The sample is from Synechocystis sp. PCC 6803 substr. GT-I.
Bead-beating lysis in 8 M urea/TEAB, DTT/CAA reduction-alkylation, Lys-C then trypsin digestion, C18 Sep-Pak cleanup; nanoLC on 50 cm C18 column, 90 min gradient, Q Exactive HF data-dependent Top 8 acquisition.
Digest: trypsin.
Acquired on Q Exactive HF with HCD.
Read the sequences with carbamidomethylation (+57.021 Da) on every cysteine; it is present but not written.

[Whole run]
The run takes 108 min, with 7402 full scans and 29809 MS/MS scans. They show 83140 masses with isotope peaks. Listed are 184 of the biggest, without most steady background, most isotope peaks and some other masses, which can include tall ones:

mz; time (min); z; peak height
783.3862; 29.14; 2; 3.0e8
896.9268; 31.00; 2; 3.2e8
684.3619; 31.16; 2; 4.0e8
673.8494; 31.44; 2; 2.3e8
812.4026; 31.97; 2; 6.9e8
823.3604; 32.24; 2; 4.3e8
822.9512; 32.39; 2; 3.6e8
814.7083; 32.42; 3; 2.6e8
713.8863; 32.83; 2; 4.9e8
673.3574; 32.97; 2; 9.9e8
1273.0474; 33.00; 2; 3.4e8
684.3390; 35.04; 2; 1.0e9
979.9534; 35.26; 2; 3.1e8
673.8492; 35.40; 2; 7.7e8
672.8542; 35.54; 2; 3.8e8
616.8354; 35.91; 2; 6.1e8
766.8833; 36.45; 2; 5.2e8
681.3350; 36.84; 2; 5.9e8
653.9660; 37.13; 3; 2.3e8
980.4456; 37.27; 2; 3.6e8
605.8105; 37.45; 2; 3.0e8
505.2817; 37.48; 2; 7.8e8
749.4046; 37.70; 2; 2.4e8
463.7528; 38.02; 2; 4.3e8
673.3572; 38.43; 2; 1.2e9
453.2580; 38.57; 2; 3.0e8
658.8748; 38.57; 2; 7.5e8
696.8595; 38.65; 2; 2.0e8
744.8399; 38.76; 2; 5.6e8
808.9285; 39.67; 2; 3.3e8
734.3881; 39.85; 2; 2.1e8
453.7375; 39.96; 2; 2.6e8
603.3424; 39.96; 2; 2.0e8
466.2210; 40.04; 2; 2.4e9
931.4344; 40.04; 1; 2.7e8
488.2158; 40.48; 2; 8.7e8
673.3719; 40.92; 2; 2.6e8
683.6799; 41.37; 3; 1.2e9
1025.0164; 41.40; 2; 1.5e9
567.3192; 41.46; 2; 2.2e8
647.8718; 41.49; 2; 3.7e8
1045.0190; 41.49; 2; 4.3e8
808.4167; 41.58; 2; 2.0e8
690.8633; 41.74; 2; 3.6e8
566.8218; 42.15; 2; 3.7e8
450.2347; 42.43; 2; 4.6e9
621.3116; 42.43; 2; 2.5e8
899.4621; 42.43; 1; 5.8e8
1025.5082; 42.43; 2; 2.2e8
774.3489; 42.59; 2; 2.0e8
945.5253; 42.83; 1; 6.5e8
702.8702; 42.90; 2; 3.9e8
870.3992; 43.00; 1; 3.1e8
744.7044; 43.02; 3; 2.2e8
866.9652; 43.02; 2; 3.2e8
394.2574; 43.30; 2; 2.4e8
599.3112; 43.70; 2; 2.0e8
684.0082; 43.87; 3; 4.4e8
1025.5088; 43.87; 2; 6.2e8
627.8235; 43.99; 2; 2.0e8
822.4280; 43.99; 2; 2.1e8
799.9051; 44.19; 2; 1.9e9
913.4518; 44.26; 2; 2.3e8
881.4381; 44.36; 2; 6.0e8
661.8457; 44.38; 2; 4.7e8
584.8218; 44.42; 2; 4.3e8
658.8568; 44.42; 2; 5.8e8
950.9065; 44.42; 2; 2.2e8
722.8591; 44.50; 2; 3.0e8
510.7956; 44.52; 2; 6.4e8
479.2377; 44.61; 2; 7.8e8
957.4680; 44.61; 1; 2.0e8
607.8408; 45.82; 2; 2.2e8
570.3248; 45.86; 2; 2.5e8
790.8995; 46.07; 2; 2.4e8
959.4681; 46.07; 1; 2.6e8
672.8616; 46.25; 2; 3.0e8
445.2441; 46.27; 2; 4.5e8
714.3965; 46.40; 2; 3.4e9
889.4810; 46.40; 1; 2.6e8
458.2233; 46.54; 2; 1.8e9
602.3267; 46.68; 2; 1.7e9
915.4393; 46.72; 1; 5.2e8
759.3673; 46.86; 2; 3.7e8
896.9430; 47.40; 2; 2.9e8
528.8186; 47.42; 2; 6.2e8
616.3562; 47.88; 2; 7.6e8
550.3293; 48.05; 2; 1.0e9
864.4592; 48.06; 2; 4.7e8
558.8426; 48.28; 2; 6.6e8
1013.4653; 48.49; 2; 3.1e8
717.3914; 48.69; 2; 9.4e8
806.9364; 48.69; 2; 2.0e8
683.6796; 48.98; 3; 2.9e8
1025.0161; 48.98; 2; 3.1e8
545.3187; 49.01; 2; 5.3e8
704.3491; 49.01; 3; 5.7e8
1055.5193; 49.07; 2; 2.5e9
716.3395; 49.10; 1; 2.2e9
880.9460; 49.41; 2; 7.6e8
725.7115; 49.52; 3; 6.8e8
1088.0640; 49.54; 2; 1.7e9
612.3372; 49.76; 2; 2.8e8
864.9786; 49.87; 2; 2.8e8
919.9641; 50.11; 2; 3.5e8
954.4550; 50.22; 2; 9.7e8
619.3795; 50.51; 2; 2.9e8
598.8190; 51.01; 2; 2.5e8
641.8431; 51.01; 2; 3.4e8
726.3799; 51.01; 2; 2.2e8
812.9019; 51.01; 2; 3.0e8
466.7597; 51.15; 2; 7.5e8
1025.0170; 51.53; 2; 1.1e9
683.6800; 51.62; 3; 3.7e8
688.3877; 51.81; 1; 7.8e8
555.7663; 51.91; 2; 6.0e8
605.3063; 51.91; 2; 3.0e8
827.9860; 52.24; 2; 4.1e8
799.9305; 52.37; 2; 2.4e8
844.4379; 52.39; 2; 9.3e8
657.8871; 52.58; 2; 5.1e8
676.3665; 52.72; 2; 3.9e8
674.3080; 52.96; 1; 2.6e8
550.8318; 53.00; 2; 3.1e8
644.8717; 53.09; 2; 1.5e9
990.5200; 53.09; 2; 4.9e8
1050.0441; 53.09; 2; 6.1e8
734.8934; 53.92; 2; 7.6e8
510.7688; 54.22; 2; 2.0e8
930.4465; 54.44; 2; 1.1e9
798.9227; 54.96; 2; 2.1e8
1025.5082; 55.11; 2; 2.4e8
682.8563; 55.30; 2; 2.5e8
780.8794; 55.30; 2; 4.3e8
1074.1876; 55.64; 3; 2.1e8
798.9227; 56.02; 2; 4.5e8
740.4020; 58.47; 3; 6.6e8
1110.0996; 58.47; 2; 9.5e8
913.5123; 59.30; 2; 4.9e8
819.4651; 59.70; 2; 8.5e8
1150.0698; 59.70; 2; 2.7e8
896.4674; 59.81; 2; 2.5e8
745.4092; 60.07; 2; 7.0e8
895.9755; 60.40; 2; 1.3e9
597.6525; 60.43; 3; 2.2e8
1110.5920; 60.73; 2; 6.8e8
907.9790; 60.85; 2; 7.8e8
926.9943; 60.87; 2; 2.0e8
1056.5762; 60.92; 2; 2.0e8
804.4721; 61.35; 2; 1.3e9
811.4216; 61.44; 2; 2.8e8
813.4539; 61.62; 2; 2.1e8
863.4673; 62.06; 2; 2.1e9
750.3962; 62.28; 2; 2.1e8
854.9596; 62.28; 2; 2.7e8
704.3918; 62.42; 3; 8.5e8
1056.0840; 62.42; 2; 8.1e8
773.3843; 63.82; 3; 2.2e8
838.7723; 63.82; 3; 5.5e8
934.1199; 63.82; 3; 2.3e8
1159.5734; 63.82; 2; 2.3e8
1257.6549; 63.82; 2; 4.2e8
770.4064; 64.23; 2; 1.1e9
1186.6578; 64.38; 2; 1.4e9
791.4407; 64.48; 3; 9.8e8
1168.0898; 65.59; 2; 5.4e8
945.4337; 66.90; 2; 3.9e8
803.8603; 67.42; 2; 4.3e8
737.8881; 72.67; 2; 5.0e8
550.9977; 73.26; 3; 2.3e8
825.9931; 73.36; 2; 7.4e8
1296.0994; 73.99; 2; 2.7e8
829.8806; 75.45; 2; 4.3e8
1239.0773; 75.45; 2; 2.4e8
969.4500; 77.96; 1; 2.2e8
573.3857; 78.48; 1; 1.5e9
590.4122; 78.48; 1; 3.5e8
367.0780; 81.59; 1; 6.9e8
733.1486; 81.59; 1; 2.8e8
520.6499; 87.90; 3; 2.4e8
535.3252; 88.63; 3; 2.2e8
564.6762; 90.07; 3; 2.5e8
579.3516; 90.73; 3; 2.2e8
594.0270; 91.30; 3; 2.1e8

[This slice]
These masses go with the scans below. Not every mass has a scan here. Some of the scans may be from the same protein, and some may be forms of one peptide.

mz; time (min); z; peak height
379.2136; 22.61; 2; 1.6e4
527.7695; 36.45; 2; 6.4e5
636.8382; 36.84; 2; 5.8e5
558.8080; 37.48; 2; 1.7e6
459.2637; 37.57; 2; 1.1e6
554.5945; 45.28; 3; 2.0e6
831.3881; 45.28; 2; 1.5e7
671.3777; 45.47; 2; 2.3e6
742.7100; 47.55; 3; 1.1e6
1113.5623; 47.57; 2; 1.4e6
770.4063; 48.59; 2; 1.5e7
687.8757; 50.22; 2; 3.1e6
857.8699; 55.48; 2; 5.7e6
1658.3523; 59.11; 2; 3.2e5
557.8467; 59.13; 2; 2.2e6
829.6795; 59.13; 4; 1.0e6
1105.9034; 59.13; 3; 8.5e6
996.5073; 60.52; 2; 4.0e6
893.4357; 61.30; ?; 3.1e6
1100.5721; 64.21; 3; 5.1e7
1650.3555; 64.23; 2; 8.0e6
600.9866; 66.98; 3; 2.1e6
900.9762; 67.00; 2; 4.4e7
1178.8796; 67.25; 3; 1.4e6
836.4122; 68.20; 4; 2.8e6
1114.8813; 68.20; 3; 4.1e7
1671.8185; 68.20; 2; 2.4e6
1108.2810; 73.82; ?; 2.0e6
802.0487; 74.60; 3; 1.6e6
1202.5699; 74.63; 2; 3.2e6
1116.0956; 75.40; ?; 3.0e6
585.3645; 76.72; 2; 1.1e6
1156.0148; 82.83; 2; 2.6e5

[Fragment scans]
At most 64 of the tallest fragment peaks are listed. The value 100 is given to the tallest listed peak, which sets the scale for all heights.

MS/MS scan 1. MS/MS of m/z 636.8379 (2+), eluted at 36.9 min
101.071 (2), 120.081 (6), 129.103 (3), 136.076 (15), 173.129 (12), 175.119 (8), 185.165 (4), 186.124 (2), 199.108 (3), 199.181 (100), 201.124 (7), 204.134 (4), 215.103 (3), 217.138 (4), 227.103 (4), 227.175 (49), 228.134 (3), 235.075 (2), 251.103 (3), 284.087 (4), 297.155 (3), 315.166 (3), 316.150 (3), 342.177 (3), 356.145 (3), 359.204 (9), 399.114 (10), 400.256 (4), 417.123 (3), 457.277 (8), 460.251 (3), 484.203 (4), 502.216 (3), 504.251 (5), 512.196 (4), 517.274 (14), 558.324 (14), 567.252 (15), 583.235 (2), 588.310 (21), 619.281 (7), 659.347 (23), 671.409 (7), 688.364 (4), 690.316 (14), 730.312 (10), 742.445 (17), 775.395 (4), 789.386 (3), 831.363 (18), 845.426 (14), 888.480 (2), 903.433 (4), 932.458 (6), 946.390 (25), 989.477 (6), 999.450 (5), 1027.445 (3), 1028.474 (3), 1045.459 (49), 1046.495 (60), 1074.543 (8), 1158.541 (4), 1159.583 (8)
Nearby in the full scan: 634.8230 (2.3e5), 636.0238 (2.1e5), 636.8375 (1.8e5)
Suggested sequence: ILGGSWAAGTPSR
Est. probability: 0.99
Identified fragments: 199.181 a2, 1046.495 y11, 227.175 b2, 659.347 y7, 588.310 y6, 517.274 y5, 845.426 y8, 359.204 y3, 1159.583 y12, 175.119 y1, 989.477 y10, 932.458 y9, 228.134 LGG internal, 199.108 TP internal, 342.177 y3-NH3, 315.166 LGGS internal, 460.251 y4
Probably co-isolated: MIQQQTYLNVADNSGAR, charge 3, m/z 636.98; its peaks: 504.251 y5, 619.281 y6, 690.316 y7, 789.386 y8, 903.433 y9

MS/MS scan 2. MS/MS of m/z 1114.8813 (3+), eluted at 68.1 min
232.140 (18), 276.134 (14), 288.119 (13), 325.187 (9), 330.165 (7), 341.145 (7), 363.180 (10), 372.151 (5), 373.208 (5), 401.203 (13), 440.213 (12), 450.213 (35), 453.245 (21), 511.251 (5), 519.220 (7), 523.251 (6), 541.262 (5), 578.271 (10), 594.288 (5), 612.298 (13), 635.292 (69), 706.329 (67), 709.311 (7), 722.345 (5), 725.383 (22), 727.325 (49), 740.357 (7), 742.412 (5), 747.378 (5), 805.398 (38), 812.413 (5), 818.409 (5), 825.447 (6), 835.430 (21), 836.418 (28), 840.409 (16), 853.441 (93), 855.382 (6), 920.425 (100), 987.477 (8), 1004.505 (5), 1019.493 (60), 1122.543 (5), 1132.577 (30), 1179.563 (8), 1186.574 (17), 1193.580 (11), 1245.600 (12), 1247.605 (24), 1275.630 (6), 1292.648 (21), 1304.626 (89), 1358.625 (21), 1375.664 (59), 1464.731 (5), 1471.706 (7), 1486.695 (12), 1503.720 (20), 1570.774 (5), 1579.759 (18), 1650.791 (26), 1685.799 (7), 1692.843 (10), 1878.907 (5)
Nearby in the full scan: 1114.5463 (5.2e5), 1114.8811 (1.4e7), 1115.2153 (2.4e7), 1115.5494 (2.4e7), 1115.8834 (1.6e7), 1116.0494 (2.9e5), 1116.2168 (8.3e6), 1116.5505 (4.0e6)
Suggested sequence: LTDAPNLQPGDAVTADIFQAGDLVDVAGQSMGR
Est. probability: 0.99
Identified fragments: 920.425 y9, 853.441 b8, 1304.626 y13, 635.292 y6, 706.329 y7, 1019.493 y10, 1375.664 y14, 805.398 y8, 450.213 y4, 1132.577 y11, 836.418 b8-NH3, 1650.791 y16, 1247.605 y12, 725.383 b7, 835.430 b8-H2O, 1358.625 y14-NH3, 453.245 PNLQ internal, 1292.648 b13, 1503.720 y15, 1579.759 b16, 232.140 y2, 276.134 FQ internal, 288.119 TDA internal, 612.298 b6, 401.203 b4, 1486.695 y15-NH3, 1245.600 y25++, 440.213 PGDAV internal, 1193.580 b12, 578.271 y5, 1692.843 b17, 363.180 y3, 325.187 PNL internal, 330.165 b3, 341.145 PGDA internal, 1471.706 y29++, 825.447 a8, 1275.630 b13-NH3, 372.151 QAGD internal, 541.262 PGDAVT internal, 594.288 b6-H2O, 373.208 a4, 1122.543 b11, 1464.731 b15, 1878.907 y18

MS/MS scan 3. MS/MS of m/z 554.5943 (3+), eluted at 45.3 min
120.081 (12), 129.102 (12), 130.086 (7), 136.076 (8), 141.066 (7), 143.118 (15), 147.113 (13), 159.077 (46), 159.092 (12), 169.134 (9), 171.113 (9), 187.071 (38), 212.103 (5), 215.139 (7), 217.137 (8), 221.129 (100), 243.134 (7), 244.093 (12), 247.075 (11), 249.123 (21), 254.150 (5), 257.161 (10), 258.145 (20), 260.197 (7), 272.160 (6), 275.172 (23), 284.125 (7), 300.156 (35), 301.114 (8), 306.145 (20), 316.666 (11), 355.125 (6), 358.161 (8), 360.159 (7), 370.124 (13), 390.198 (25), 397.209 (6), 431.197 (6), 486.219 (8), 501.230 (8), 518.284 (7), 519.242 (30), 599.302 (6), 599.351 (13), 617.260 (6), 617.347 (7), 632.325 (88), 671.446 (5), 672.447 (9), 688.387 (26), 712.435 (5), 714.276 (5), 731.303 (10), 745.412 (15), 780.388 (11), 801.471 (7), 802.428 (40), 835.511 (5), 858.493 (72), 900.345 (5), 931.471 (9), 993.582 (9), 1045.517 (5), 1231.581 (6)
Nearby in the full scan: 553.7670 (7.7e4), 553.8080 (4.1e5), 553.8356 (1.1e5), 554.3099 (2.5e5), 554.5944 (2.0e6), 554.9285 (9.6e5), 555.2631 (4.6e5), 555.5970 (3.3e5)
Suggested sequence: DALMDANEGILEDQK
Est. probability: 0.99
Identified fragments: 632.325 y5, 159.077 a2, 802.428 y7, 187.071 b2, 300.156 b3, 519.242 y4, 390.198 y3, 275.172 y2, 258.145 y2-NH3, 143.118 GI-CO internal, 745.412 y6, 147.113 y1, 244.093 NE internal, 129.102 y1-H2O, 247.075 MD internal, 316.666 y5++, 731.303 b7, 257.161 y2-H2O, 171.113 GI internal, 931.471 y8, 358.161 LED internal, 301.114 DAN internal, 501.230 y4-H2O, 486.219 LEDQ internal, 130.086 y1-NH3, 215.139 LE-CO internal, 243.134 LE internal, 360.159 LMD internal, 1231.581 y11, 272.160 a3, 617.260 b6, 431.197 b4, 1045.517 y9, 900.345 b9-NH3, 714.276 b7-NH3
Probably co-isolated: TFGLAVEEIK, charge 2, m/z 553.81; its peaks: 249.123 b2, 260.197 y2, 306.145 b3, 518.284 y4, 617.347 y5, 688.387 y6, 801.471 y7, 858.493 y8

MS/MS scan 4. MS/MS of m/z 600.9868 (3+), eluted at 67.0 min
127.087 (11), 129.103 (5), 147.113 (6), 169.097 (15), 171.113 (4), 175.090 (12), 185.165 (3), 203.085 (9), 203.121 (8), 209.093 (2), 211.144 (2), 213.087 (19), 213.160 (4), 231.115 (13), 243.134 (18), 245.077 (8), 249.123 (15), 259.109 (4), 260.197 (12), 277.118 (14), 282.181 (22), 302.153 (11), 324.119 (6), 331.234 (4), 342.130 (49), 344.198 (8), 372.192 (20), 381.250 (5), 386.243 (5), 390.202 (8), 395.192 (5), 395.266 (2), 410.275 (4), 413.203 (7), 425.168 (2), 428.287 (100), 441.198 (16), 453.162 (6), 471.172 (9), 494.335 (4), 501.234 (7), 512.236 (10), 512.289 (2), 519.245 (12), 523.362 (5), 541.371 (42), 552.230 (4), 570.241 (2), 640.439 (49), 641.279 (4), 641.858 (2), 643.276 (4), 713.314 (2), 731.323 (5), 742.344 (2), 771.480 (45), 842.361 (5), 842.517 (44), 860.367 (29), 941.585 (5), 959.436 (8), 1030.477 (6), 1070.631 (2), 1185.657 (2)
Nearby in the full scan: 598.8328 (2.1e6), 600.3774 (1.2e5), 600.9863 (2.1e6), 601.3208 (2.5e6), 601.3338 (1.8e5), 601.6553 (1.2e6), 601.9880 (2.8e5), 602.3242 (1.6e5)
Suggested sequence: EFLEPDEVAMVLPALK
Est. probability: 0.99
Identified fragments: 428.287 y4, 640.439 y6, 342.130 EPD internal, 771.480 y7, 842.517 y8, 541.371 y5, 860.367 b7, 282.181 LPA internal, 372.192 b3-H2O, 213.087 PD internal, 243.134 LE internal, 441.198 PDEV internal, 169.097 PA internal, 249.123 a2, 277.118 b2, 231.115 MV internal, 260.197 y2, 519.245 b4, 175.090 AM-CO internal, 302.153 VAM internal, 512.236 PDEVA internal, 203.085 AM internal, 471.172 EPDE internal, 203.121 MV-CO internal, 344.198 MVL internal, 959.436 b8, 390.202 b3, 245.077 DE internal, 501.234 b4-H2O, 1030.477 b9, 147.113 y1, 324.119 EPD-H2O internal, 129.103 y1-H2O, 842.361 b7-H2O, 941.585 y9, 381.250 VLPA internal, 731.323 b6, 386.243 y7++, 213.160 VL internal, 643.276 PDEVAM internal, 331.234 y3, 259.109 b2-H2O, 171.113 VA internal, 410.275 y4-H2O, 185.165 VL-CO internal, 395.266 LPAL internal, 713.314 b6-H2O, 211.144 LP internal, 1070.631 y10, 1185.657 y11, 641.858 y12++

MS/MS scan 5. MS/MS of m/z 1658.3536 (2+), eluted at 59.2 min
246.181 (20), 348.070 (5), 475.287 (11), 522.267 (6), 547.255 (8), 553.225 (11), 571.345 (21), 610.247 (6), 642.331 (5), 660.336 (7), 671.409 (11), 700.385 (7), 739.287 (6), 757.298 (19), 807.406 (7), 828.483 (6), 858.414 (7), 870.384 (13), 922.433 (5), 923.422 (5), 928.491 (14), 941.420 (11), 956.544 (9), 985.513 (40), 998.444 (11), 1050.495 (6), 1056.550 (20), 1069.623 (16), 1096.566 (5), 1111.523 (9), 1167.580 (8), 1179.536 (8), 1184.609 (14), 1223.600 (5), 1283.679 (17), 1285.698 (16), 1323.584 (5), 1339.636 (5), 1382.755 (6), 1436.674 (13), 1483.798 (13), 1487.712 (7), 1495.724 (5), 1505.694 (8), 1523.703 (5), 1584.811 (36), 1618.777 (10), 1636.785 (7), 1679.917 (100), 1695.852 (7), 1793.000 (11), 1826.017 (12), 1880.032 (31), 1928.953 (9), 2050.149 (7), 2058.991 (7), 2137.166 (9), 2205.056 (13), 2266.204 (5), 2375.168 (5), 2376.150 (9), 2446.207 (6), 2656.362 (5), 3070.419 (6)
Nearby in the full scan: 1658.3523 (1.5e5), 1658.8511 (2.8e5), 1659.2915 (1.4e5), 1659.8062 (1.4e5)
Suggested sequence: LGM(ox)TQIFDQESGISIPVTVVQAGPCPVTQVK
Est. probability: 0.99
Identified fragments: 1679.917 y16, 985.513 y9, 1880.032 y18, 246.181 y2, 1056.550 y10, 1283.679 y12, 928.491 y8, 1184.609 y11, 1483.798 y14, 1436.674 b13, 671.409 y6, 475.287 y4, 1793.000 y17, 1618.777 b15-H2O, 2137.166 y21, 1505.694 b14-H2O, 1179.536 b10, 1167.580 y11-NH3, 547.255 b5, 1636.785 b15, 2050.149 y20, 660.336 b6, 807.406 b7, 1382.755 y13, 1050.495 b9, 2656.362 y25, 922.433 b8, 1323.584 b12, 1523.703 b14, 2266.204 y22, 642.331 b6-H2O

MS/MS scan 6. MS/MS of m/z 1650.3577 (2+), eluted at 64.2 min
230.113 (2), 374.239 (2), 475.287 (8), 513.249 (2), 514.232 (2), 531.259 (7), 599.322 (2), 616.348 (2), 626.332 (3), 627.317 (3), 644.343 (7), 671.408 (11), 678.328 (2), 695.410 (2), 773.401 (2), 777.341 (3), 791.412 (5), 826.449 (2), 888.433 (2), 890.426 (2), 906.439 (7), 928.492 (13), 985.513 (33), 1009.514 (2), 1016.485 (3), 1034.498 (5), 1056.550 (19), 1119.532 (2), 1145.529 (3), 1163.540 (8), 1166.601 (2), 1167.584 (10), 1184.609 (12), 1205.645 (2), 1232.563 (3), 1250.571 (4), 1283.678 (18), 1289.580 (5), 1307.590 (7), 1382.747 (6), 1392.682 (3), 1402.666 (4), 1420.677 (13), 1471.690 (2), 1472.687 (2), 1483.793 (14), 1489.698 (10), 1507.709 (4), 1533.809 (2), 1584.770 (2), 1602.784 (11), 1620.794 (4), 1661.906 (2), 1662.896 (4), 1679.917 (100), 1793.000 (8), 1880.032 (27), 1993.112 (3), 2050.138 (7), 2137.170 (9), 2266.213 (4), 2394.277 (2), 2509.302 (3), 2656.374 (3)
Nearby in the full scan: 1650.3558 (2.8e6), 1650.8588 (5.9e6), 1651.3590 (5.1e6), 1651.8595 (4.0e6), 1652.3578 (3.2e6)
Compared with scan 5, the neutral mass is about 15.99 Da lighter. The peaks in common include scan 5's y14, y16, y17, y18, y20, y21, y22 and y25. Shifted by that mass: scan 5's b5 to 531.259, b6 to 644.343, b7 to 791.412, b8 to 906.439, b9 to 1034.498.
Suggested sequence: LGMTQIFDQESGISIPVTVVQAGPCPVTQVK
Est. probability: 0.98
Identified fragments: 1679.917 y16, 985.513 y9, 1880.032 y18, 1056.550 y10, 1283.678 y12, 1483.793 y14, 928.492 y8, 1420.677 b13, 1184.609 y11, 1602.784 b15-H2O, 671.408 y6, 1167.584 y11-NH3, 1489.698 b14-H2O, 2137.170 y21, 1793.000 y17, 1163.540 b10, 475.287 y4, 2050.138 y20, 906.439 b8, 644.343 b6, 1307.590 b12, 531.259 b5, 1382.747 y13, 1034.498 b9, 791.412 b7, 1289.580 b12-H2O, 1250.571 b11, 1507.709 b14, 1402.666 b13-H2O, 1620.794 b15, 1662.896 y16-NH3, 2266.213 y22, 2509.302 y24, 1145.529 b10-H2O, 2656.374 y25, 1232.563 b11-H2O, 1993.112 y19, 1392.682 a13, 1016.485 b9-H2O, 627.317 b6-NH3, 626.332 b6-H2O, 230.113 TQ internal, 2394.277 y23, 773.401 b7-H2O, 616.348 a6, 513.249 b5-H2O, 1166.601 y11-H2O, 1661.906 y16-H2O, 374.239 y3, 514.232 b5-NH3, 888.433 b8-H2O

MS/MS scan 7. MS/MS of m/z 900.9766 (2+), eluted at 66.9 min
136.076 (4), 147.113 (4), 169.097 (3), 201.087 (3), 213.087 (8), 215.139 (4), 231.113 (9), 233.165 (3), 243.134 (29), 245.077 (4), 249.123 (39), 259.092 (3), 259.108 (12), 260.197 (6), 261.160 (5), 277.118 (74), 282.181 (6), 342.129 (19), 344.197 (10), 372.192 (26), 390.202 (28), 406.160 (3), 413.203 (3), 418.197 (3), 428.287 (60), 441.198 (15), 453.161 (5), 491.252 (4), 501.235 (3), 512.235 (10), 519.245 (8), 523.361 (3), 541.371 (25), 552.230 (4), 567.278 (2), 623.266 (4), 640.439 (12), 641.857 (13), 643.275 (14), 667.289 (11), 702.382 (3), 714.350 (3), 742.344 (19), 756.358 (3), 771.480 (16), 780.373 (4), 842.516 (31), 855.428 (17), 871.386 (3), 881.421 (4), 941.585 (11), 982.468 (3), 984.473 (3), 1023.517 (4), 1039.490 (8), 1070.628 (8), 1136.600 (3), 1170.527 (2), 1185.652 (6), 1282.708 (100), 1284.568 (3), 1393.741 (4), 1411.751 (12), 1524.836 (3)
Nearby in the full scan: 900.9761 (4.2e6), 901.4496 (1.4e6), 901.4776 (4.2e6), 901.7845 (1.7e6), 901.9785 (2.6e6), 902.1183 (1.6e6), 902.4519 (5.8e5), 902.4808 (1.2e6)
Same neutral mass as scan 4, at another charge and at about the same time. Shared peaks include scan 4's y5, y6, y7, y8, y9, y10, y11 and y12++.
Suggested sequence: EFLEPDEVAMVLPALK
Est. probability: 0.99
Identified fragments: 1282.708 y12, 277.118 b2, 428.287 y4, 249.123 a2, 842.516 y8, 243.134 LE internal, 390.202 b3, 372.192 b3-H2O, 541.371 y5, 342.129 EPD internal, 771.480 y7, 441.198 PDEV internal, 643.275 PDEVAM internal, 641.857 y12++, 259.108 b2-H2O, 1411.751 y13, 640.439 y6, 941.585 y9, 512.235 PDEVA internal, 519.245 b4, 213.087 PD internal, 1070.628 y10, 1185.652 y11, 282.181 LPA internal, 260.197 y2, 261.160 FL internal, 215.139 LE-CO internal, 245.077 DE internal, 147.113 y1, 491.252 a4, 1393.741 y13-H2O, 1524.836 y14, 169.097 PA internal, 233.165 FL-CO internal, 501.235 b4-H2O

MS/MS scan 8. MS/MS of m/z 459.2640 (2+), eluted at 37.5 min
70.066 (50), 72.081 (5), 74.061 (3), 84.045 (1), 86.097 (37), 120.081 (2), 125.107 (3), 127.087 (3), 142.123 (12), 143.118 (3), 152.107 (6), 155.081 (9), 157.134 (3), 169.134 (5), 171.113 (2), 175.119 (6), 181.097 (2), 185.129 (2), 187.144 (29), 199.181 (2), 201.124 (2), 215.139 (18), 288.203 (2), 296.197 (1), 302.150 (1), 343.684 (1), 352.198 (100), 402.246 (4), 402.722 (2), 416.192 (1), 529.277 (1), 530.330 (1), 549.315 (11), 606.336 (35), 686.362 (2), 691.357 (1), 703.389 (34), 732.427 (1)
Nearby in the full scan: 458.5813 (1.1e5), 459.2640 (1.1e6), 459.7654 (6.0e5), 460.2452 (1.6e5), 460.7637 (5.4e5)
Suggested sequence: LTPGFNLR
Est. probability: 0.99
Identified fragments: 352.198 y6++, 70.066 imm. P, 86.097 imm. L/I, 606.336 y5, 703.389 y6, 187.144 a2, 215.139 b2, 549.315 y4, 155.081 PG internal, 175.119 y1, 402.246 y3, 127.087 PG-CO internal, 74.061 imm. T, 120.081 imm. F, 402.722 y7++, 288.203 y2, 686.362 y6-NH3, 416.192 PGFN internal, 302.150 PGF internal, 529.277 PGFNL internal, 343.684 y6-NH3++

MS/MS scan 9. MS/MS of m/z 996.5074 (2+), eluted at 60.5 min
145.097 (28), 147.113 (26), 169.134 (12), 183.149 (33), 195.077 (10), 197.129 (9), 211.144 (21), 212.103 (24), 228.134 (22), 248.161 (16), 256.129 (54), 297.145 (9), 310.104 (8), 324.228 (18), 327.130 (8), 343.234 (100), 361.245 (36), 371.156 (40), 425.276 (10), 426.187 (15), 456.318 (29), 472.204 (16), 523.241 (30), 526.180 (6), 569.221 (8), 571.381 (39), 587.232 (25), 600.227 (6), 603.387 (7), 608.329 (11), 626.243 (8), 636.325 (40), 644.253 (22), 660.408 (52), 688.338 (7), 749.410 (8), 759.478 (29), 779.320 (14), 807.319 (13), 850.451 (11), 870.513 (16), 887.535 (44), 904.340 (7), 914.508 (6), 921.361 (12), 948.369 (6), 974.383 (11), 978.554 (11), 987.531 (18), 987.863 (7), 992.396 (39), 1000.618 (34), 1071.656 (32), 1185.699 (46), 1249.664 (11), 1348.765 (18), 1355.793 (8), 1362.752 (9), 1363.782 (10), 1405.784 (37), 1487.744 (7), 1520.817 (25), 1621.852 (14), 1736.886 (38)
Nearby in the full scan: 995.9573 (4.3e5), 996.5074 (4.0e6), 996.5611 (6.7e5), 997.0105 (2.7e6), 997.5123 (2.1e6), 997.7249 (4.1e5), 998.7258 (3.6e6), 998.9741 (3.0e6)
Suggested sequence: (+26)-TQDTDGYNAIQVGFLPVK
Est. probability: 0.70
Identified fragments: 343.234 y3, 256.129 b2, 660.408 y6, 1185.699 y11, 887.535 y8, 371.156 b3, 992.396 b9, 1736.886 y16, 1405.784 y13, 1000.618 y9, 183.149 LP-CO internal, 1071.656 y10, 759.478 y7, 456.318 y4, 147.113 y1, 1520.817 y14, 587.232 b5, 228.134 a2, 644.253 b6, 211.144 LP internal, 1348.765 y12, 472.204 b4, 870.513 y8-NH3, 1621.852 y15, 779.320 a7, 807.319 b7, 921.361 b8, 169.134 PV-CO internal, 974.383 b9-H2O, 197.129 PV internal, 569.221 b5-H2O, 626.243 b6-H2O, 603.387 y5, 904.340 b8-NH3

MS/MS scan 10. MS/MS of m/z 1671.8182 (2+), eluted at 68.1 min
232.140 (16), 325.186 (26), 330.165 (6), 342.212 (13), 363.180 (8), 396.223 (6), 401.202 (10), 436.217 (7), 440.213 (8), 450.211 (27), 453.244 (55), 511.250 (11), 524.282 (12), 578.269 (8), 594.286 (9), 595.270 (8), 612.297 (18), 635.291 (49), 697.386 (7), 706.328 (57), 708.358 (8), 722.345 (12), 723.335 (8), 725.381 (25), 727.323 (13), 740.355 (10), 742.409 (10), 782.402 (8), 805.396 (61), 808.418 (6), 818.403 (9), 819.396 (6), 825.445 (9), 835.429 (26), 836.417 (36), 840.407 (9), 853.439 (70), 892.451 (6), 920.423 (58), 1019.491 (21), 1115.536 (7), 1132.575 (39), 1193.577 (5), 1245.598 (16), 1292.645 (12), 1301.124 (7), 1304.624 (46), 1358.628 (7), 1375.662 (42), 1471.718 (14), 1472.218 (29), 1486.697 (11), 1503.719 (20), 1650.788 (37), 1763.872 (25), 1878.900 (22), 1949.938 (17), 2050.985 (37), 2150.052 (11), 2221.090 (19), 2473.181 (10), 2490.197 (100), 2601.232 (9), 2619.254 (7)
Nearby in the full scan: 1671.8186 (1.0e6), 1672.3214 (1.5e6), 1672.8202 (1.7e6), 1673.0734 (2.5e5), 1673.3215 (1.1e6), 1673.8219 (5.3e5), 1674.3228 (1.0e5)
The same neutral mass as scan 2, in a different charge state and at about the same time. Shared peaks include scan 2's y11, y13, y14, y15, y16, y18, y25++ and y29++.
Suggested sequence: LTDAPNLQPGDAVTADIFQAGDLVDVAGQSMGR
Est. probability: 0.99
Identified fragments: 2490.197 y25, 853.439 b8, 805.396 y8, 920.423 y9, 706.328 y7, 453.244 PNLQ internal, 635.291 y6, 1304.624 y13, 1375.662 y14, 1132.575 y11, 1650.788 y16, 2050.985 y20, 836.417 b8-NH3, 1472.218 y29++ isotope, 450.211 y4, 325.186 PNL internal, 835.429 b8-H2O, 1763.872 y17, 725.381 b7, 1878.900 y18, 1019.491 y10, 1503.719 y15, 2221.090 y22, 612.297 b6, 1949.938 y19, 232.140 y2, 1245.598 y25++, 1471.718 y29++, 1292.645 b13, 2150.052 y21, 1486.697 y15-NH3, 401.202 b4, 2473.181 y25-NH3, 2601.232 y26-NH3, 594.286 b6-H2O, 825.445 a8, 363.180 y3, 578.269 y5, 440.213 PGDAV internal, 708.358 b7-NH3, 595.270 b6-NH3, 697.386 a7, 1358.628 y14-NH3, 1301.124 y26-NH3++, 330.165 b3, 396.223 APNL internal, 1193.577 b12

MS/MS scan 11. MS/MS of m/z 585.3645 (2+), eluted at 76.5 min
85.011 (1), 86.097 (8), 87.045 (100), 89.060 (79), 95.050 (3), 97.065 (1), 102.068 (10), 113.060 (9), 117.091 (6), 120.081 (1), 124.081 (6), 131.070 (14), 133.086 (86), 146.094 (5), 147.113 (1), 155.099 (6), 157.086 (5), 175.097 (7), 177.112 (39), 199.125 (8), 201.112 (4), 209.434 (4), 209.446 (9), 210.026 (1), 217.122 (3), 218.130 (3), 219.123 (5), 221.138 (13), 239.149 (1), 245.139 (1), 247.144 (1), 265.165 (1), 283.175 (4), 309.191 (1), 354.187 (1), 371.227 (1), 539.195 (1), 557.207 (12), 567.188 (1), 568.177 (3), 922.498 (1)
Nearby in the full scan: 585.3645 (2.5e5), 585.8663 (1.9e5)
Suggested sequence: unassigned

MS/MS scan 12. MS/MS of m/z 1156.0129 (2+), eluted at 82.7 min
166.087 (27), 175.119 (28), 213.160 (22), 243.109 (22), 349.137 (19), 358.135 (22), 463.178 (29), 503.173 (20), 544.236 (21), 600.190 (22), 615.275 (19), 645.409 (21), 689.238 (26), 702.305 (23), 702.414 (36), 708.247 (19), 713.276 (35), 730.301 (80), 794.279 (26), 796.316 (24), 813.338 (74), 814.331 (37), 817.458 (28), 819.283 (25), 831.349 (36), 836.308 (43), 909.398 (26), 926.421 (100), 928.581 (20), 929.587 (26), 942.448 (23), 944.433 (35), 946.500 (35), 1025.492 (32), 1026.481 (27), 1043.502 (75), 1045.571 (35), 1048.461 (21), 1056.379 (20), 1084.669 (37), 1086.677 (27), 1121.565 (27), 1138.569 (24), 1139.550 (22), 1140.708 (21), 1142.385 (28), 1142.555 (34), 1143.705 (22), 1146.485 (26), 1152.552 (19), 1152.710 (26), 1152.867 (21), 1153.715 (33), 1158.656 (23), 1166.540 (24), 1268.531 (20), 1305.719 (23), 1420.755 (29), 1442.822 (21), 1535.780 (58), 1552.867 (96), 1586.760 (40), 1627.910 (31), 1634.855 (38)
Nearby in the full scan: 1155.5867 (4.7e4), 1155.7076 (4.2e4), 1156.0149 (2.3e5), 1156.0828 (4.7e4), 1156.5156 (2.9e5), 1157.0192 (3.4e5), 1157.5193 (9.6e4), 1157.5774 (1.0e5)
Suggested sequence: N(deam)AGGSDNITIVLVDFSEDNQDS
Est. probability: 0.75
Identified fragments: 926.421 b10-H2O, 730.301 b8, 1043.502 b11, 813.338 b9-H2O, 1586.760 b16-H2O, 831.349 b9, 713.276 b8-NH3, 944.433 b10, 1025.492 b11-H2O, 463.178 y4, 1026.481 b11-NH3, 794.279 y7, 689.238 y6-H2O, 1138.569 b12-H2O, 702.305 a8, 358.135 DNQ internal, 600.190 b7-NH3, 1139.550 b12-NH3, 1268.531 y11, 1056.379 y9, 503.173 b6, 349.137 y3

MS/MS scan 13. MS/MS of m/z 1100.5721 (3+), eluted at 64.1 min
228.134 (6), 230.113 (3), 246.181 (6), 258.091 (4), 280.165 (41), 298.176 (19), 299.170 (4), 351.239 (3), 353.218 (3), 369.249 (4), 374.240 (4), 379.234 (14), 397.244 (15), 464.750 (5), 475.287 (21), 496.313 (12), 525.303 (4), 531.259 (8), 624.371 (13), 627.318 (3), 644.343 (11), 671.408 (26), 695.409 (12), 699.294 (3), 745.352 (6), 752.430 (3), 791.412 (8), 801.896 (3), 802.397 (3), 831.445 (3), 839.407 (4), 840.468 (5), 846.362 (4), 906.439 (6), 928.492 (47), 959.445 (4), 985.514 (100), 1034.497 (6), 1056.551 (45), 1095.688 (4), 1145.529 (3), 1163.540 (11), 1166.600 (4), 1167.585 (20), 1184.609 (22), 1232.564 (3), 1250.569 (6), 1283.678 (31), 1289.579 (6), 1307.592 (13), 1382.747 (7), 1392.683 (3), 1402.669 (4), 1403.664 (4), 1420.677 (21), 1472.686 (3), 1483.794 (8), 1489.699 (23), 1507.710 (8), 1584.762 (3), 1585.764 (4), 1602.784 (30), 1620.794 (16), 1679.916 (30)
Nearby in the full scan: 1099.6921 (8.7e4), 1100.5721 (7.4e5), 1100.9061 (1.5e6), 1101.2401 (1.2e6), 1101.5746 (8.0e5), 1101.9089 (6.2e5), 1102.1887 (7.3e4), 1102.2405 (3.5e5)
Same neutral mass as scan 6, at another charge and at about the same time. Recurring here: that scan's y8, y9, y10, y11, y12, y13, y14 and y16.
Suggested sequence: LGMTQIFDQESGISIPVTVVQAGPCPVTQVK
Est. probability: 0.99
Identified fragments: 985.514 y9, 928.492 y8, 1056.551 y10, 280.165 SIP-H2O internal, 1283.678 y12, 1679.916 y16, 1602.784 b15-H2O, 671.408 y6, 1489.699 b14-H2O, 1184.609 y11, 475.287 y4, 1420.677 b13, 1167.585 y11-NH3, 298.176 SIP internal, 1620.794 b15, 397.244 SIPV internal, 1307.592 b12, 624.371 PVTVVQ internal, 496.313 PVTVV internal, 644.343 b6, 1163.540 b10, 1483.794 y14, 531.259 b5, 791.412 b7, 1507.710 b14, 1382.747 y13, 246.181 y2, 906.439 b8, 1250.569 b11, 1034.497 b9, 228.134 VQ internal, 1289.579 b12-H2O, 840.468 y16++, 464.750 y8++, 1166.600 y11-H2O, 374.240 y3, 1403.664 b13-H2O isotope, 1402.669 b13-H2O, 258.091 PC internal, 525.303 PVTQV internal, 299.170 VQA internal, 230.113 TQ internal, 1145.529 b10-H2O, 1392.683 a13, 1232.564 b11-H2O, 831.445 y7, 627.318 b6-NH3

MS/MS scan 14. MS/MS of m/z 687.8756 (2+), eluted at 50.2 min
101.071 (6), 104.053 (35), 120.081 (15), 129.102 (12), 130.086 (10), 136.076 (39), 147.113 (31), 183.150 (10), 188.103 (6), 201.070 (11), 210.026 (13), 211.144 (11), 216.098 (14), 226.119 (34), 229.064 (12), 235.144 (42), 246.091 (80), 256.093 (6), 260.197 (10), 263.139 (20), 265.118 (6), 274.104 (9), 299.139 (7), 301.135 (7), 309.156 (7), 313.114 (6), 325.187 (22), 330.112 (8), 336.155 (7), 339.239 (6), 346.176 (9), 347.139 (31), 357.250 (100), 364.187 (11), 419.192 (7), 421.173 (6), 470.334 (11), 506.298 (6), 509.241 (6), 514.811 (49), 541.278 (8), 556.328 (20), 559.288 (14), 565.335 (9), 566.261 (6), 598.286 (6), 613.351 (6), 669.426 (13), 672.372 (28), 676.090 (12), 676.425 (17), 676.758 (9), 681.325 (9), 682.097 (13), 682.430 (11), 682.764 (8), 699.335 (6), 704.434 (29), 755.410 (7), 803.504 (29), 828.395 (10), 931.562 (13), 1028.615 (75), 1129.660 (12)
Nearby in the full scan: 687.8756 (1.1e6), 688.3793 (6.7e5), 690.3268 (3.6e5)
Suggested sequence: MNTPQVSFIPLK
Est. probability: 0.99
Identified fragments: 357.250 y3, 246.091 b2, 1028.615 y9, 514.811 y9++, 104.053 imm. M, 226.119 PQ internal, 347.139 b3, 147.113 y1, 803.504 y7, 704.434 y6, 672.372 PQVSFI internal, 325.187 PQV internal, 556.328 y10-H2O++, 120.081 imm. F, 559.288 PQVSF internal, 216.098 NT internal, 931.562 y8, 229.064 b2-NH3, 129.102 y1-H2O, 1129.660 y10, 470.334 y4, 211.144 IP internal, 183.150 IP-CO internal, 130.086 y1-NH3, 260.197 y2, 565.335 y10++, 330.112 b3-NH3, 188.103 NT-CO internal, 339.239 y3-H2O, 101.071 imm. Q, 506.298 y9-NH3++, 613.351 y11-H2O++

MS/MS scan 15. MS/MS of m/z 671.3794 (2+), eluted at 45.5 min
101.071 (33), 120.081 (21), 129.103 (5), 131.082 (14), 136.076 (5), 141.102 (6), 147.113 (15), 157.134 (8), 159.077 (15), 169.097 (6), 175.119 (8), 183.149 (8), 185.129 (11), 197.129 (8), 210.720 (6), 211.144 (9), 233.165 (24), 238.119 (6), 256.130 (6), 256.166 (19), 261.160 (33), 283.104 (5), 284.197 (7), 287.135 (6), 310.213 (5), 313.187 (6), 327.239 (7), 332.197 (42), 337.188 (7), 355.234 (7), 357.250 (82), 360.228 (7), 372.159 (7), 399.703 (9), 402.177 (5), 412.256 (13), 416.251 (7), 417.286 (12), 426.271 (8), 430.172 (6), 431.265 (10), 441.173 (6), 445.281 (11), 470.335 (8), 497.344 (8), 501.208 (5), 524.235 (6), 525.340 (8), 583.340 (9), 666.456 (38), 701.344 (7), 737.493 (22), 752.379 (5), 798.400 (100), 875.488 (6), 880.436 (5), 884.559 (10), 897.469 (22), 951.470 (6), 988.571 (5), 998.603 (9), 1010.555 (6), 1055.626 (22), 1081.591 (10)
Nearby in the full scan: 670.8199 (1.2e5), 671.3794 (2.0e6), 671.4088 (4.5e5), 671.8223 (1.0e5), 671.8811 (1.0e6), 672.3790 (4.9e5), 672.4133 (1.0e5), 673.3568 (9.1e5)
Suggested sequence: SAQGNFAPVIPLK
Est. probability: 0.99
Identified fragments: 357.250 y3, 666.456 y6, 101.071 imm. Q, 737.493 y7, 1055.626 y10, 120.081 imm. F, 159.077 b2, 147.113 y1, 131.082 a2, 884.559 y8, 998.603 y9, 470.335 y4, 441.173 b5-NH3, 287.135 b3, 129.103 y1-H2O, 310.213 PVI internal

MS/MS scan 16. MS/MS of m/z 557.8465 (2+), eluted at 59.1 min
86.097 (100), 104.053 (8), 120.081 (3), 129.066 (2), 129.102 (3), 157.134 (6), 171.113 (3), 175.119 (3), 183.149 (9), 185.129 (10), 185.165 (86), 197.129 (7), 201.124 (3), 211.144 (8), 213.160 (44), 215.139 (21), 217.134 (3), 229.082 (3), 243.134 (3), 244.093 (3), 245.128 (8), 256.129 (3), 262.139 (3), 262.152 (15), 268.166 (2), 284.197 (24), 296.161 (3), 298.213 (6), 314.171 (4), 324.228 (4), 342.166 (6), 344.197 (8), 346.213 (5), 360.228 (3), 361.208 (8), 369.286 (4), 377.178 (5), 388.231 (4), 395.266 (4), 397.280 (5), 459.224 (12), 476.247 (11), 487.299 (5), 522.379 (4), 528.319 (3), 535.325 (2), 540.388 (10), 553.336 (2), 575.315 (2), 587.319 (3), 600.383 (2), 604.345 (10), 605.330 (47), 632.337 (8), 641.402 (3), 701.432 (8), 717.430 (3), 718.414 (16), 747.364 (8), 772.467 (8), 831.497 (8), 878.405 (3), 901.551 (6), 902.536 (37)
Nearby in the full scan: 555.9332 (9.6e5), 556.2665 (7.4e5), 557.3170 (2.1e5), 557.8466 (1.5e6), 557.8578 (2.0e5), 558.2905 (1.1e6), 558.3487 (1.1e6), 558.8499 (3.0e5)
Suggested sequence: no confident match
Seems to contain ions of: EIPIIASAMDGVVDSR, charge 3, m/z 558.29; its peaks: 175.119 y1, 243.134 b2, 262.152 y2, 377.178 y3, 476.247 y4, 575.315 y5, 632.337 y6, 747.364 y7, 878.405 y8

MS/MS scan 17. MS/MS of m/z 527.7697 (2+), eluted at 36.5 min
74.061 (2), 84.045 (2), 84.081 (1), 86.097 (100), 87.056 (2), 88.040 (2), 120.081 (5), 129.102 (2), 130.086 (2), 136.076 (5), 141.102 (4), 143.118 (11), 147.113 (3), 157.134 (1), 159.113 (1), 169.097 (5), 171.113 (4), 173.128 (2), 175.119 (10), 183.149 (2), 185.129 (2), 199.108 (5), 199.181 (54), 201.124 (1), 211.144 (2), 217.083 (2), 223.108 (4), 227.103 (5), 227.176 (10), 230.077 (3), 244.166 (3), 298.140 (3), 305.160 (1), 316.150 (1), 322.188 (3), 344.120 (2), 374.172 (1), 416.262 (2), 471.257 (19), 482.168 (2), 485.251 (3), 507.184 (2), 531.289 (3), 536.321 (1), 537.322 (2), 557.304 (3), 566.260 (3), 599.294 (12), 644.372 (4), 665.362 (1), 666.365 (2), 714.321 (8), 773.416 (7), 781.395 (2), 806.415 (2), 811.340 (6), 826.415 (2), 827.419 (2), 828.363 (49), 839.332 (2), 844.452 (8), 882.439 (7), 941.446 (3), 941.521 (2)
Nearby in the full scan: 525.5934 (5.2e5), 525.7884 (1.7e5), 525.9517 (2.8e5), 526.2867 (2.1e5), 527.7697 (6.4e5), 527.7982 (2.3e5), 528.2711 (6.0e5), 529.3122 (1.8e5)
Suggested sequence: LINN(deam)NYFR
Est. probability: 0.98
Identified fragments: 86.097 imm. L/I, 199.181 a2, 828.363 y6, 599.294 y4, 175.119 y1, 227.176 b2, 714.321 y5, 811.340 y6-NH3, 136.076 imm. Y, 120.081 imm. F, 941.446 y7, 322.188 y2, 230.077 NN(deam) internal, 485.251 y3, 87.056 imm. N, 507.184 NN(deam)NY internal, 344.120 NN(deam)N internal, 305.160 y2-NH3

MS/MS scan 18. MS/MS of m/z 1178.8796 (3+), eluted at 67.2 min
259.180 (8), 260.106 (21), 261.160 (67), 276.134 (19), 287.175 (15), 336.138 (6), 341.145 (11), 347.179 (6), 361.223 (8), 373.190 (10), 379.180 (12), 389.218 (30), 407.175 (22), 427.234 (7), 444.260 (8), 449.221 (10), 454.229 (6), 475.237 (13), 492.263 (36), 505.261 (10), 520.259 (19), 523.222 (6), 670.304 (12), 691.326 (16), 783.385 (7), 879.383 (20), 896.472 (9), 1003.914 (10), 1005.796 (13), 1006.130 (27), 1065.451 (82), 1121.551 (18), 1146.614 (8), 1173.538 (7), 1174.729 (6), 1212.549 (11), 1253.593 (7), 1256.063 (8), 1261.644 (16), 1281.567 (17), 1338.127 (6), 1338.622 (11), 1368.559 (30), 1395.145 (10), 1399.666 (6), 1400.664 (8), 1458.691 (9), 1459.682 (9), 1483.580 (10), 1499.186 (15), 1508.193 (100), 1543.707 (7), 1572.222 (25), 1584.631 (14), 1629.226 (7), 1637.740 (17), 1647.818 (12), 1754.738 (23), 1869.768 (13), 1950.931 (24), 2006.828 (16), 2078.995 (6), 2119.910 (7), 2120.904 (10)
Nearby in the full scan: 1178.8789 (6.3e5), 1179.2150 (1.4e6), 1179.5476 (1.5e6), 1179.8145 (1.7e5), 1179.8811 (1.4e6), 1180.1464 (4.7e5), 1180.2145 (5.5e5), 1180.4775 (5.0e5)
Suggested sequence: FLMGAPENLTDLLLHDGLTDSTN(deam)GEGMGEQTEK
Est. probability: 0.98
Identified fragments: 1508.193 y28++, 1065.451 y10, 261.160 b2, 492.263 a5, 1368.559 y13, 1572.222 y30++, 1754.738 y17, 260.106 MGA internal, 879.383 y8, 520.259 b5, 1637.740 y31++, 2006.828 y19, 691.326 y6, 1499.186 y28-H2O++, 1584.631 y15, 1869.768 y18, 670.304 PENLTD internal, 1338.622 y25++ isotope, 341.145 PEN internal, 449.221 b4, 1395.145 y26++, 2120.904 y20 isotope, 1003.914 y19++, 1483.580 y14, 505.261 y4, 373.190 LMGA internal, 1543.707 y29++, 2119.910 y20, 1629.226 y31-NH3++, 1173.538 y22++, 1338.127 y25++, 454.229 PENL internal

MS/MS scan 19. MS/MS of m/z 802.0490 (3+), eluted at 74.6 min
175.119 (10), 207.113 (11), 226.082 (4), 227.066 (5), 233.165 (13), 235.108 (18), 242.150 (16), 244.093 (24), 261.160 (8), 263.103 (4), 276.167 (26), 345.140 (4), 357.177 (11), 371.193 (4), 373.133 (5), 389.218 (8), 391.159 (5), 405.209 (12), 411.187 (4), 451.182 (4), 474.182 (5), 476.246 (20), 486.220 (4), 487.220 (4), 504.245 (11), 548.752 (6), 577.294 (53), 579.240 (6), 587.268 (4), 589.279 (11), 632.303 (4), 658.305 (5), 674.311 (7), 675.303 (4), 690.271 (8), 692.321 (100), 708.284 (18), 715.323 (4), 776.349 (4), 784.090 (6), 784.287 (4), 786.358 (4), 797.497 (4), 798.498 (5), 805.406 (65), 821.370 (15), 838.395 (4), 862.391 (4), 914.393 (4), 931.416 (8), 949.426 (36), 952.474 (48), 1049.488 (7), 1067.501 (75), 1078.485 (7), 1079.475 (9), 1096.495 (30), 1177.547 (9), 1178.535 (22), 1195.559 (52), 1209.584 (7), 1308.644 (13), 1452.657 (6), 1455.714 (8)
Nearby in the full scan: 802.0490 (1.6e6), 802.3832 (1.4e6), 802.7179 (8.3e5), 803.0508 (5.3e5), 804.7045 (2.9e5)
Suggested sequence: YATDQELQFLQDFLDTAETR
Est. probability: 0.99
Identified fragments: 692.321 y6, 1067.501 y9, 805.406 y7, 577.294 y5, 1195.559 y10, 952.474 y8, 949.426 b8, 1096.495 b9, 276.167 y2, 244.093 DQ internal, 1178.535 y10-NH3, 476.246 y4, 708.284 b6, 235.108 b2, 242.150 LQ internal, 821.370 b7, 233.165 FL-CO internal, 1308.644 y11, 405.209 y3, 207.113 a2, 357.177 LQD internal, 589.279 y10-H2O++, 504.245 FLQD internal, 175.119 y1, 1079.475 b9-NH3, 1177.547 y10-H2O, 261.160 FL internal, 690.271 b6-H2O, 389.218 LQF internal, 1455.714 y12, 931.416 b8-H2O, 674.311 y6-H2O, 1078.485 b9-H2O, 1209.584 b10, 1049.488 y9-H2O, 579.240 b5, 1452.657 b12, 373.133 DQE internal, 391.159 QDF internal, 474.182 TDQE internal, 371.193 QEL internal, 263.103 DF internal, 345.140 TDQ internal, 486.220 DQEL internal, 451.182 b4

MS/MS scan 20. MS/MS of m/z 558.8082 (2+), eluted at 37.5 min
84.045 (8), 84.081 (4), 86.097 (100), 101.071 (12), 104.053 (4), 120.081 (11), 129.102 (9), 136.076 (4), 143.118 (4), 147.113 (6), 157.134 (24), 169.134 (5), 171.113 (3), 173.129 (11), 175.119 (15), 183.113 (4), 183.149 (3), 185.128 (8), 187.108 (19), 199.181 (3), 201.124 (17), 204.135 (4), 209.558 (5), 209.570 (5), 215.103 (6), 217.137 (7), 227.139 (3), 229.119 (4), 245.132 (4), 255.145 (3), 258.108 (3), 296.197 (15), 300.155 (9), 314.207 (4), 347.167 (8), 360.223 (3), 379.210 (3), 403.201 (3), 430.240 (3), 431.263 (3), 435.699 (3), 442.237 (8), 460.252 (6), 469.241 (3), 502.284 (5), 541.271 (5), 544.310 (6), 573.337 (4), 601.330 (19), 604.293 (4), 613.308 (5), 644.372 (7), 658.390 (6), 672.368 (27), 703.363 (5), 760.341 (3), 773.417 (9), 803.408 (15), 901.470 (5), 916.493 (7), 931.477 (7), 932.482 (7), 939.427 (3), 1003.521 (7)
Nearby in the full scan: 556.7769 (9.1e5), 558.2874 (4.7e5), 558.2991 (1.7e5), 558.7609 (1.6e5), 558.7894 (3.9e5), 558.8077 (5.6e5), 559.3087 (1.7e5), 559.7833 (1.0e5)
Suggested sequence: ISLMAGPSGVGK
Est. probability: 0.99
Identified fragments: 86.097 imm. L/I, 672.368 y8, 187.108 y2-NH3, 601.330 y7, 201.124 b2, 296.197 b3-H2O, 803.408 y9, 173.129 a2, 129.102 y1-H2O, 916.493 y10, 217.137 LM-CO internal, 1003.521 y11, 147.113 y1, 544.310 y6, 84.081 imm. K-NH3, 104.053 imm. M, 183.113 b2-H2O, 204.135 y2, 314.207 b3, 245.132 LM internal, 360.223 y4, 403.201 SLMA internal
Probably co-isolated: AIDLVDEAAAK, charge 2, m/z 558.30; its peaks: 185.128 b2, 300.155 b3, 604.293 y6, 703.363 y7, 931.477 y9

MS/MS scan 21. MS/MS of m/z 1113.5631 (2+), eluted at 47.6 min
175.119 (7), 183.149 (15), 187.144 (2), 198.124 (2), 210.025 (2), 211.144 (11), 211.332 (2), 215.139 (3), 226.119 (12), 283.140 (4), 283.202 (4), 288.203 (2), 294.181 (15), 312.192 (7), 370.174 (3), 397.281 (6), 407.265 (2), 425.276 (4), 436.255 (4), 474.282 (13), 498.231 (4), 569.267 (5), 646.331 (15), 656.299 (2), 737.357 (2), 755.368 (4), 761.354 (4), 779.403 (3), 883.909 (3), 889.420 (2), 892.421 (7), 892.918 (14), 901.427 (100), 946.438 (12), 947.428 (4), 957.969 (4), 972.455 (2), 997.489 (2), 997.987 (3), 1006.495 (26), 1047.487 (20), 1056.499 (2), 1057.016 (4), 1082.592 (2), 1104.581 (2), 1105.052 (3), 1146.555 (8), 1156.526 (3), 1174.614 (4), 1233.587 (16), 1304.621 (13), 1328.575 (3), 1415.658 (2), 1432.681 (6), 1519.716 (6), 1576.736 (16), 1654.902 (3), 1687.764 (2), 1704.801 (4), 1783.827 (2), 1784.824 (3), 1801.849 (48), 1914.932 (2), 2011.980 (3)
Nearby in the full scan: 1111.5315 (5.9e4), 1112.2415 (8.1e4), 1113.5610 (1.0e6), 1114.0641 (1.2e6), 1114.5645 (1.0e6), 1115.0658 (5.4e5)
Suggested sequence: LTPLPQGSQASVTGQDGDWLR
Est. probability: 0.99
Identified fragments: 901.427 y17++, 1801.849 y17, 1006.495 y19++, 1047.487 y9, 1576.736 y15, 1233.587 y11, 294.181 b3-H2O, 183.149 PL-CO internal, 646.331 y5, 892.918 y17-NH3++, 1304.621 y12, 474.282 y3, 946.438 y8, 226.119 PQ internal, 211.144 PL internal, 1146.555 y10, 892.421 y17-H2O++, 175.119 y1, 312.192 b3, 1519.716 y14, 397.281 a4, 1432.681 y13, 569.267 PQGSQA internal, 498.231 PQGSQ internal, 425.276 b4, 761.354 y6, 957.969 y18++, 1057.016 y20++, 1704.801 y16, 283.140 PQG internal, 436.255 PLPQ internal, 2011.980 y19, 370.174 PQGS internal, 997.987 y19-NH3++, 215.139 b2, 1105.052 parent-NH3++, 1784.824 y17-NH3, 187.144 a2, 1914.932 y18, 1783.827 y17-H2O, 288.203 y2, 889.420 y7, 1687.764 y16-NH3, 997.489 y19-H2O++, 198.124 PQ-CO internal, 407.265 b4-H2O, 1415.658 y13-NH3

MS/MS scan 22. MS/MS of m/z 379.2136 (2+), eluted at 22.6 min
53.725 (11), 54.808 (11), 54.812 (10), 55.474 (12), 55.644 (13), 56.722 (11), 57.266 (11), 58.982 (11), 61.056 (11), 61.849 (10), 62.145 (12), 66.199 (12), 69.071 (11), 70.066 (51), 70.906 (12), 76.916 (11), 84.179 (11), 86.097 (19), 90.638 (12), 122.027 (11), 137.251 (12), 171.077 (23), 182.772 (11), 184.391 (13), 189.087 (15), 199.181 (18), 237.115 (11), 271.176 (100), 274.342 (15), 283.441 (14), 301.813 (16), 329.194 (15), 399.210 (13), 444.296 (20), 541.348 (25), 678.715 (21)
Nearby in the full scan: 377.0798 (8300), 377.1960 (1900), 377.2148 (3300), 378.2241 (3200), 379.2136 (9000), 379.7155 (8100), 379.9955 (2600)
Suggested sequence: TDPGLVR
Est. probability: 0.80
Identified fragments: 271.176 y5++, 70.066 imm. P, 541.348 y5, 444.296 y4, 86.097 imm. L/I, 189.087 a2

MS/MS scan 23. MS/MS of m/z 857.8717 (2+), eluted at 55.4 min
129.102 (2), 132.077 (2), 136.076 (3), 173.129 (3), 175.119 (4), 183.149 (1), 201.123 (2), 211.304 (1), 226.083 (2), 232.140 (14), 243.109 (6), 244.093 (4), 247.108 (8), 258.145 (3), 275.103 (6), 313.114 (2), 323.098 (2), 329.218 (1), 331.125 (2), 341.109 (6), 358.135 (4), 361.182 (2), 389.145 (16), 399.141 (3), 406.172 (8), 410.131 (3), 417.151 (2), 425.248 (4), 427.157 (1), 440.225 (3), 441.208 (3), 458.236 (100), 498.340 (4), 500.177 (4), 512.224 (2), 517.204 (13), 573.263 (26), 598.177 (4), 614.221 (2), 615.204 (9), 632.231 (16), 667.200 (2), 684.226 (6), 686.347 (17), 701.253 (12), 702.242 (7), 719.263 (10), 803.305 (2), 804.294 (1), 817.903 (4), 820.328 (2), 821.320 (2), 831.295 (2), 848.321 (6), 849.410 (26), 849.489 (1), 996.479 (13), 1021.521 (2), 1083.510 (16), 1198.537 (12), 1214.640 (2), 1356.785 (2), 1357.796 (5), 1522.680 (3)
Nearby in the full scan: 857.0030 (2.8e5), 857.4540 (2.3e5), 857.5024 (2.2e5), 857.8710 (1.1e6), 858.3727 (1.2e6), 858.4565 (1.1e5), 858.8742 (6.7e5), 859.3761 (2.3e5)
Suggested sequence: (pyro)-QYNQDSFYLDPEGR
Est. probability: 0.99
Identified fragments: 458.236 y4, 849.410 y7, 573.263 y5, 686.347 y6, 389.145 b3, 632.231 b5, 1083.510 y9, 232.140 y2, 996.479 y8, 517.204 b4, 1198.537 y10, 701.253 b6-H2O, 719.263 b6, 615.204 b5-NH3, 406.172 YNQ internal, 247.108 a2, 702.242 b6-NH3, 243.109 NQ internal, 848.321 b7-H2O, 275.103 b2, 500.177 b4-NH3, 175.119 y1, 244.093 QD internal, 358.135 NQD internal, 441.208 y4-NH3, 136.076 imm. Y, 440.225 y4-H2O, 313.114 QDS-H2O internal, 331.125 QDS internal, 614.221 b5-H2O, 361.182 y3

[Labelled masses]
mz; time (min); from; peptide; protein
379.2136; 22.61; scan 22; TDPGLVR (uncertain); Sll1771 protein (P73626), if the peptide is right
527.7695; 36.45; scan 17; LINN(deam)NYFR; ndhH
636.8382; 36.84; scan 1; ILGGSWAAGTPSR; phaA
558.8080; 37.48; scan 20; ISLMAGPSGVGK; rsgA
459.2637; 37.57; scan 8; LTPGFNLR; Slr7060 protein (Q6ZED8)
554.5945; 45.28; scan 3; DALMDANEGILEDQK; Sll1771 protein (P73626)
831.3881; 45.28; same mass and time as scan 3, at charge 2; DALMDANEGILEDQK; Sll1771 protein (P73626)
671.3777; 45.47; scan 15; SAQGNFAPVIPLK; amiA
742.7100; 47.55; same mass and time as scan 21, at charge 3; LTPLPQGSQASVTGQDGDWLR; amiA
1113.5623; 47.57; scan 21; LTPLPQGSQASVTGQDGDWLR; amiA
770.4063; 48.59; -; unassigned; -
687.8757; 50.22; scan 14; MNTPQVSFIPLK; Slr7060 protein (Q6ZED8)
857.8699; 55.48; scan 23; (pyro)-QYNQDSFYLDPEGR; Sll1771 protein (P73626)
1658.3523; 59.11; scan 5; LGM(ox)TQIFDQESGISIPVTVVQAGPCPVTQVK; rplC
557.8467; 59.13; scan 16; unassigned; -
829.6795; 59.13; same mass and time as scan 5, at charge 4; LGM(ox)TQIFDQESGISIPVTVVQAGPCPVTQVK; rplC
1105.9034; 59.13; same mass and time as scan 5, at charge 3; LGM(ox)TQIFDQESGISIPVTVVQAGPCPVTQVK; rplC
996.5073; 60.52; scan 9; (+26)-TQDTDGYNAIQVGFLPVK (uncertain); rplC, if the peptide is right
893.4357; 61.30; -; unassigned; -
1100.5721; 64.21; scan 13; LGMTQIFDQESGISIPVTVVQAGPCPVTQVK; rplC
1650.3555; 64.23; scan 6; LGMTQIFDQESGISIPVTVVQAGPCPVTQVK; rplC
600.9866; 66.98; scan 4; EFLEPDEVAMVLPALK; Slr0149 protein (P74448)
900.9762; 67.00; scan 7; EFLEPDEVAMVLPALK; Slr0149 protein (P74448)
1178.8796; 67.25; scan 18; FLMGAPENLTDLLLHDGLTDSTN(deam)GEGMGEQTEK; phaA
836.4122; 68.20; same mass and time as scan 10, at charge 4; LTDAPNLQPGDAVTADIFQAGDLVDVAGQSMGR; rplC
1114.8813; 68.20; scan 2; LTDAPNLQPGDAVTADIFQAGDLVDVAGQSMGR; rplC
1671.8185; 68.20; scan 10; LTDAPNLQPGDAVTADIFQAGDLVDVAGQSMGR; rplC
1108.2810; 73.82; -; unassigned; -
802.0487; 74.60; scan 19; YATDQELQFLQDFLDTAETR; Slr0149 protein (P74448)
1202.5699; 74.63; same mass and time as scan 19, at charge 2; YATDQELQFLQDFLDTAETR; Slr0149 protein (P74448)
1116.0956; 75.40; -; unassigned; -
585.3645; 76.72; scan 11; unassigned; -
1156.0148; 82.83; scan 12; N(deam)AGGSDNITIVLVDFSEDNQDS (uncertain); Sll1771 protein (P73626), if the peptide is right

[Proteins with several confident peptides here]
- Scans 1 and 18: 2 peptides of Acetyl-CoA acetyltransferase (phaA, P73825). These scans cover residues 135-167 and 279-291 of its 396 residues.
- Scans 2, 5, 6, 10 and 13: 2 peptides of Large ribosomal subunit protein uL3 (rplC, P73320). These scans cover residues 10-40 and 86-118 of its 213 residues. Scan 9 may belong here too.
- Scans 3 and 23: 2 peptides of Sll1771 protein (sll1771, P73626). These scans cover residues 24-37 and 82-96 of its 254 residues. Scans 12 and 22 may belong here too.
- Scans 4, 7 and 19: 2 peptides of Slr0149 protein (slr0149, P74448). These scans cover residues 16-35 and 133-148 of its 156 residues.
- Scans 8 and 14: 2 peptides of Slr7060 protein (slr7060, Q6ZED8). These scans cover residues 1-12 and 478-485 of its 588 residues.
- Scans 15 and 21: 2 peptides of N-acetylmuramoyl-L-alanine amidase (amiA, P73581). These scans cover residues 69-81 and 255-275 of its 591 residues.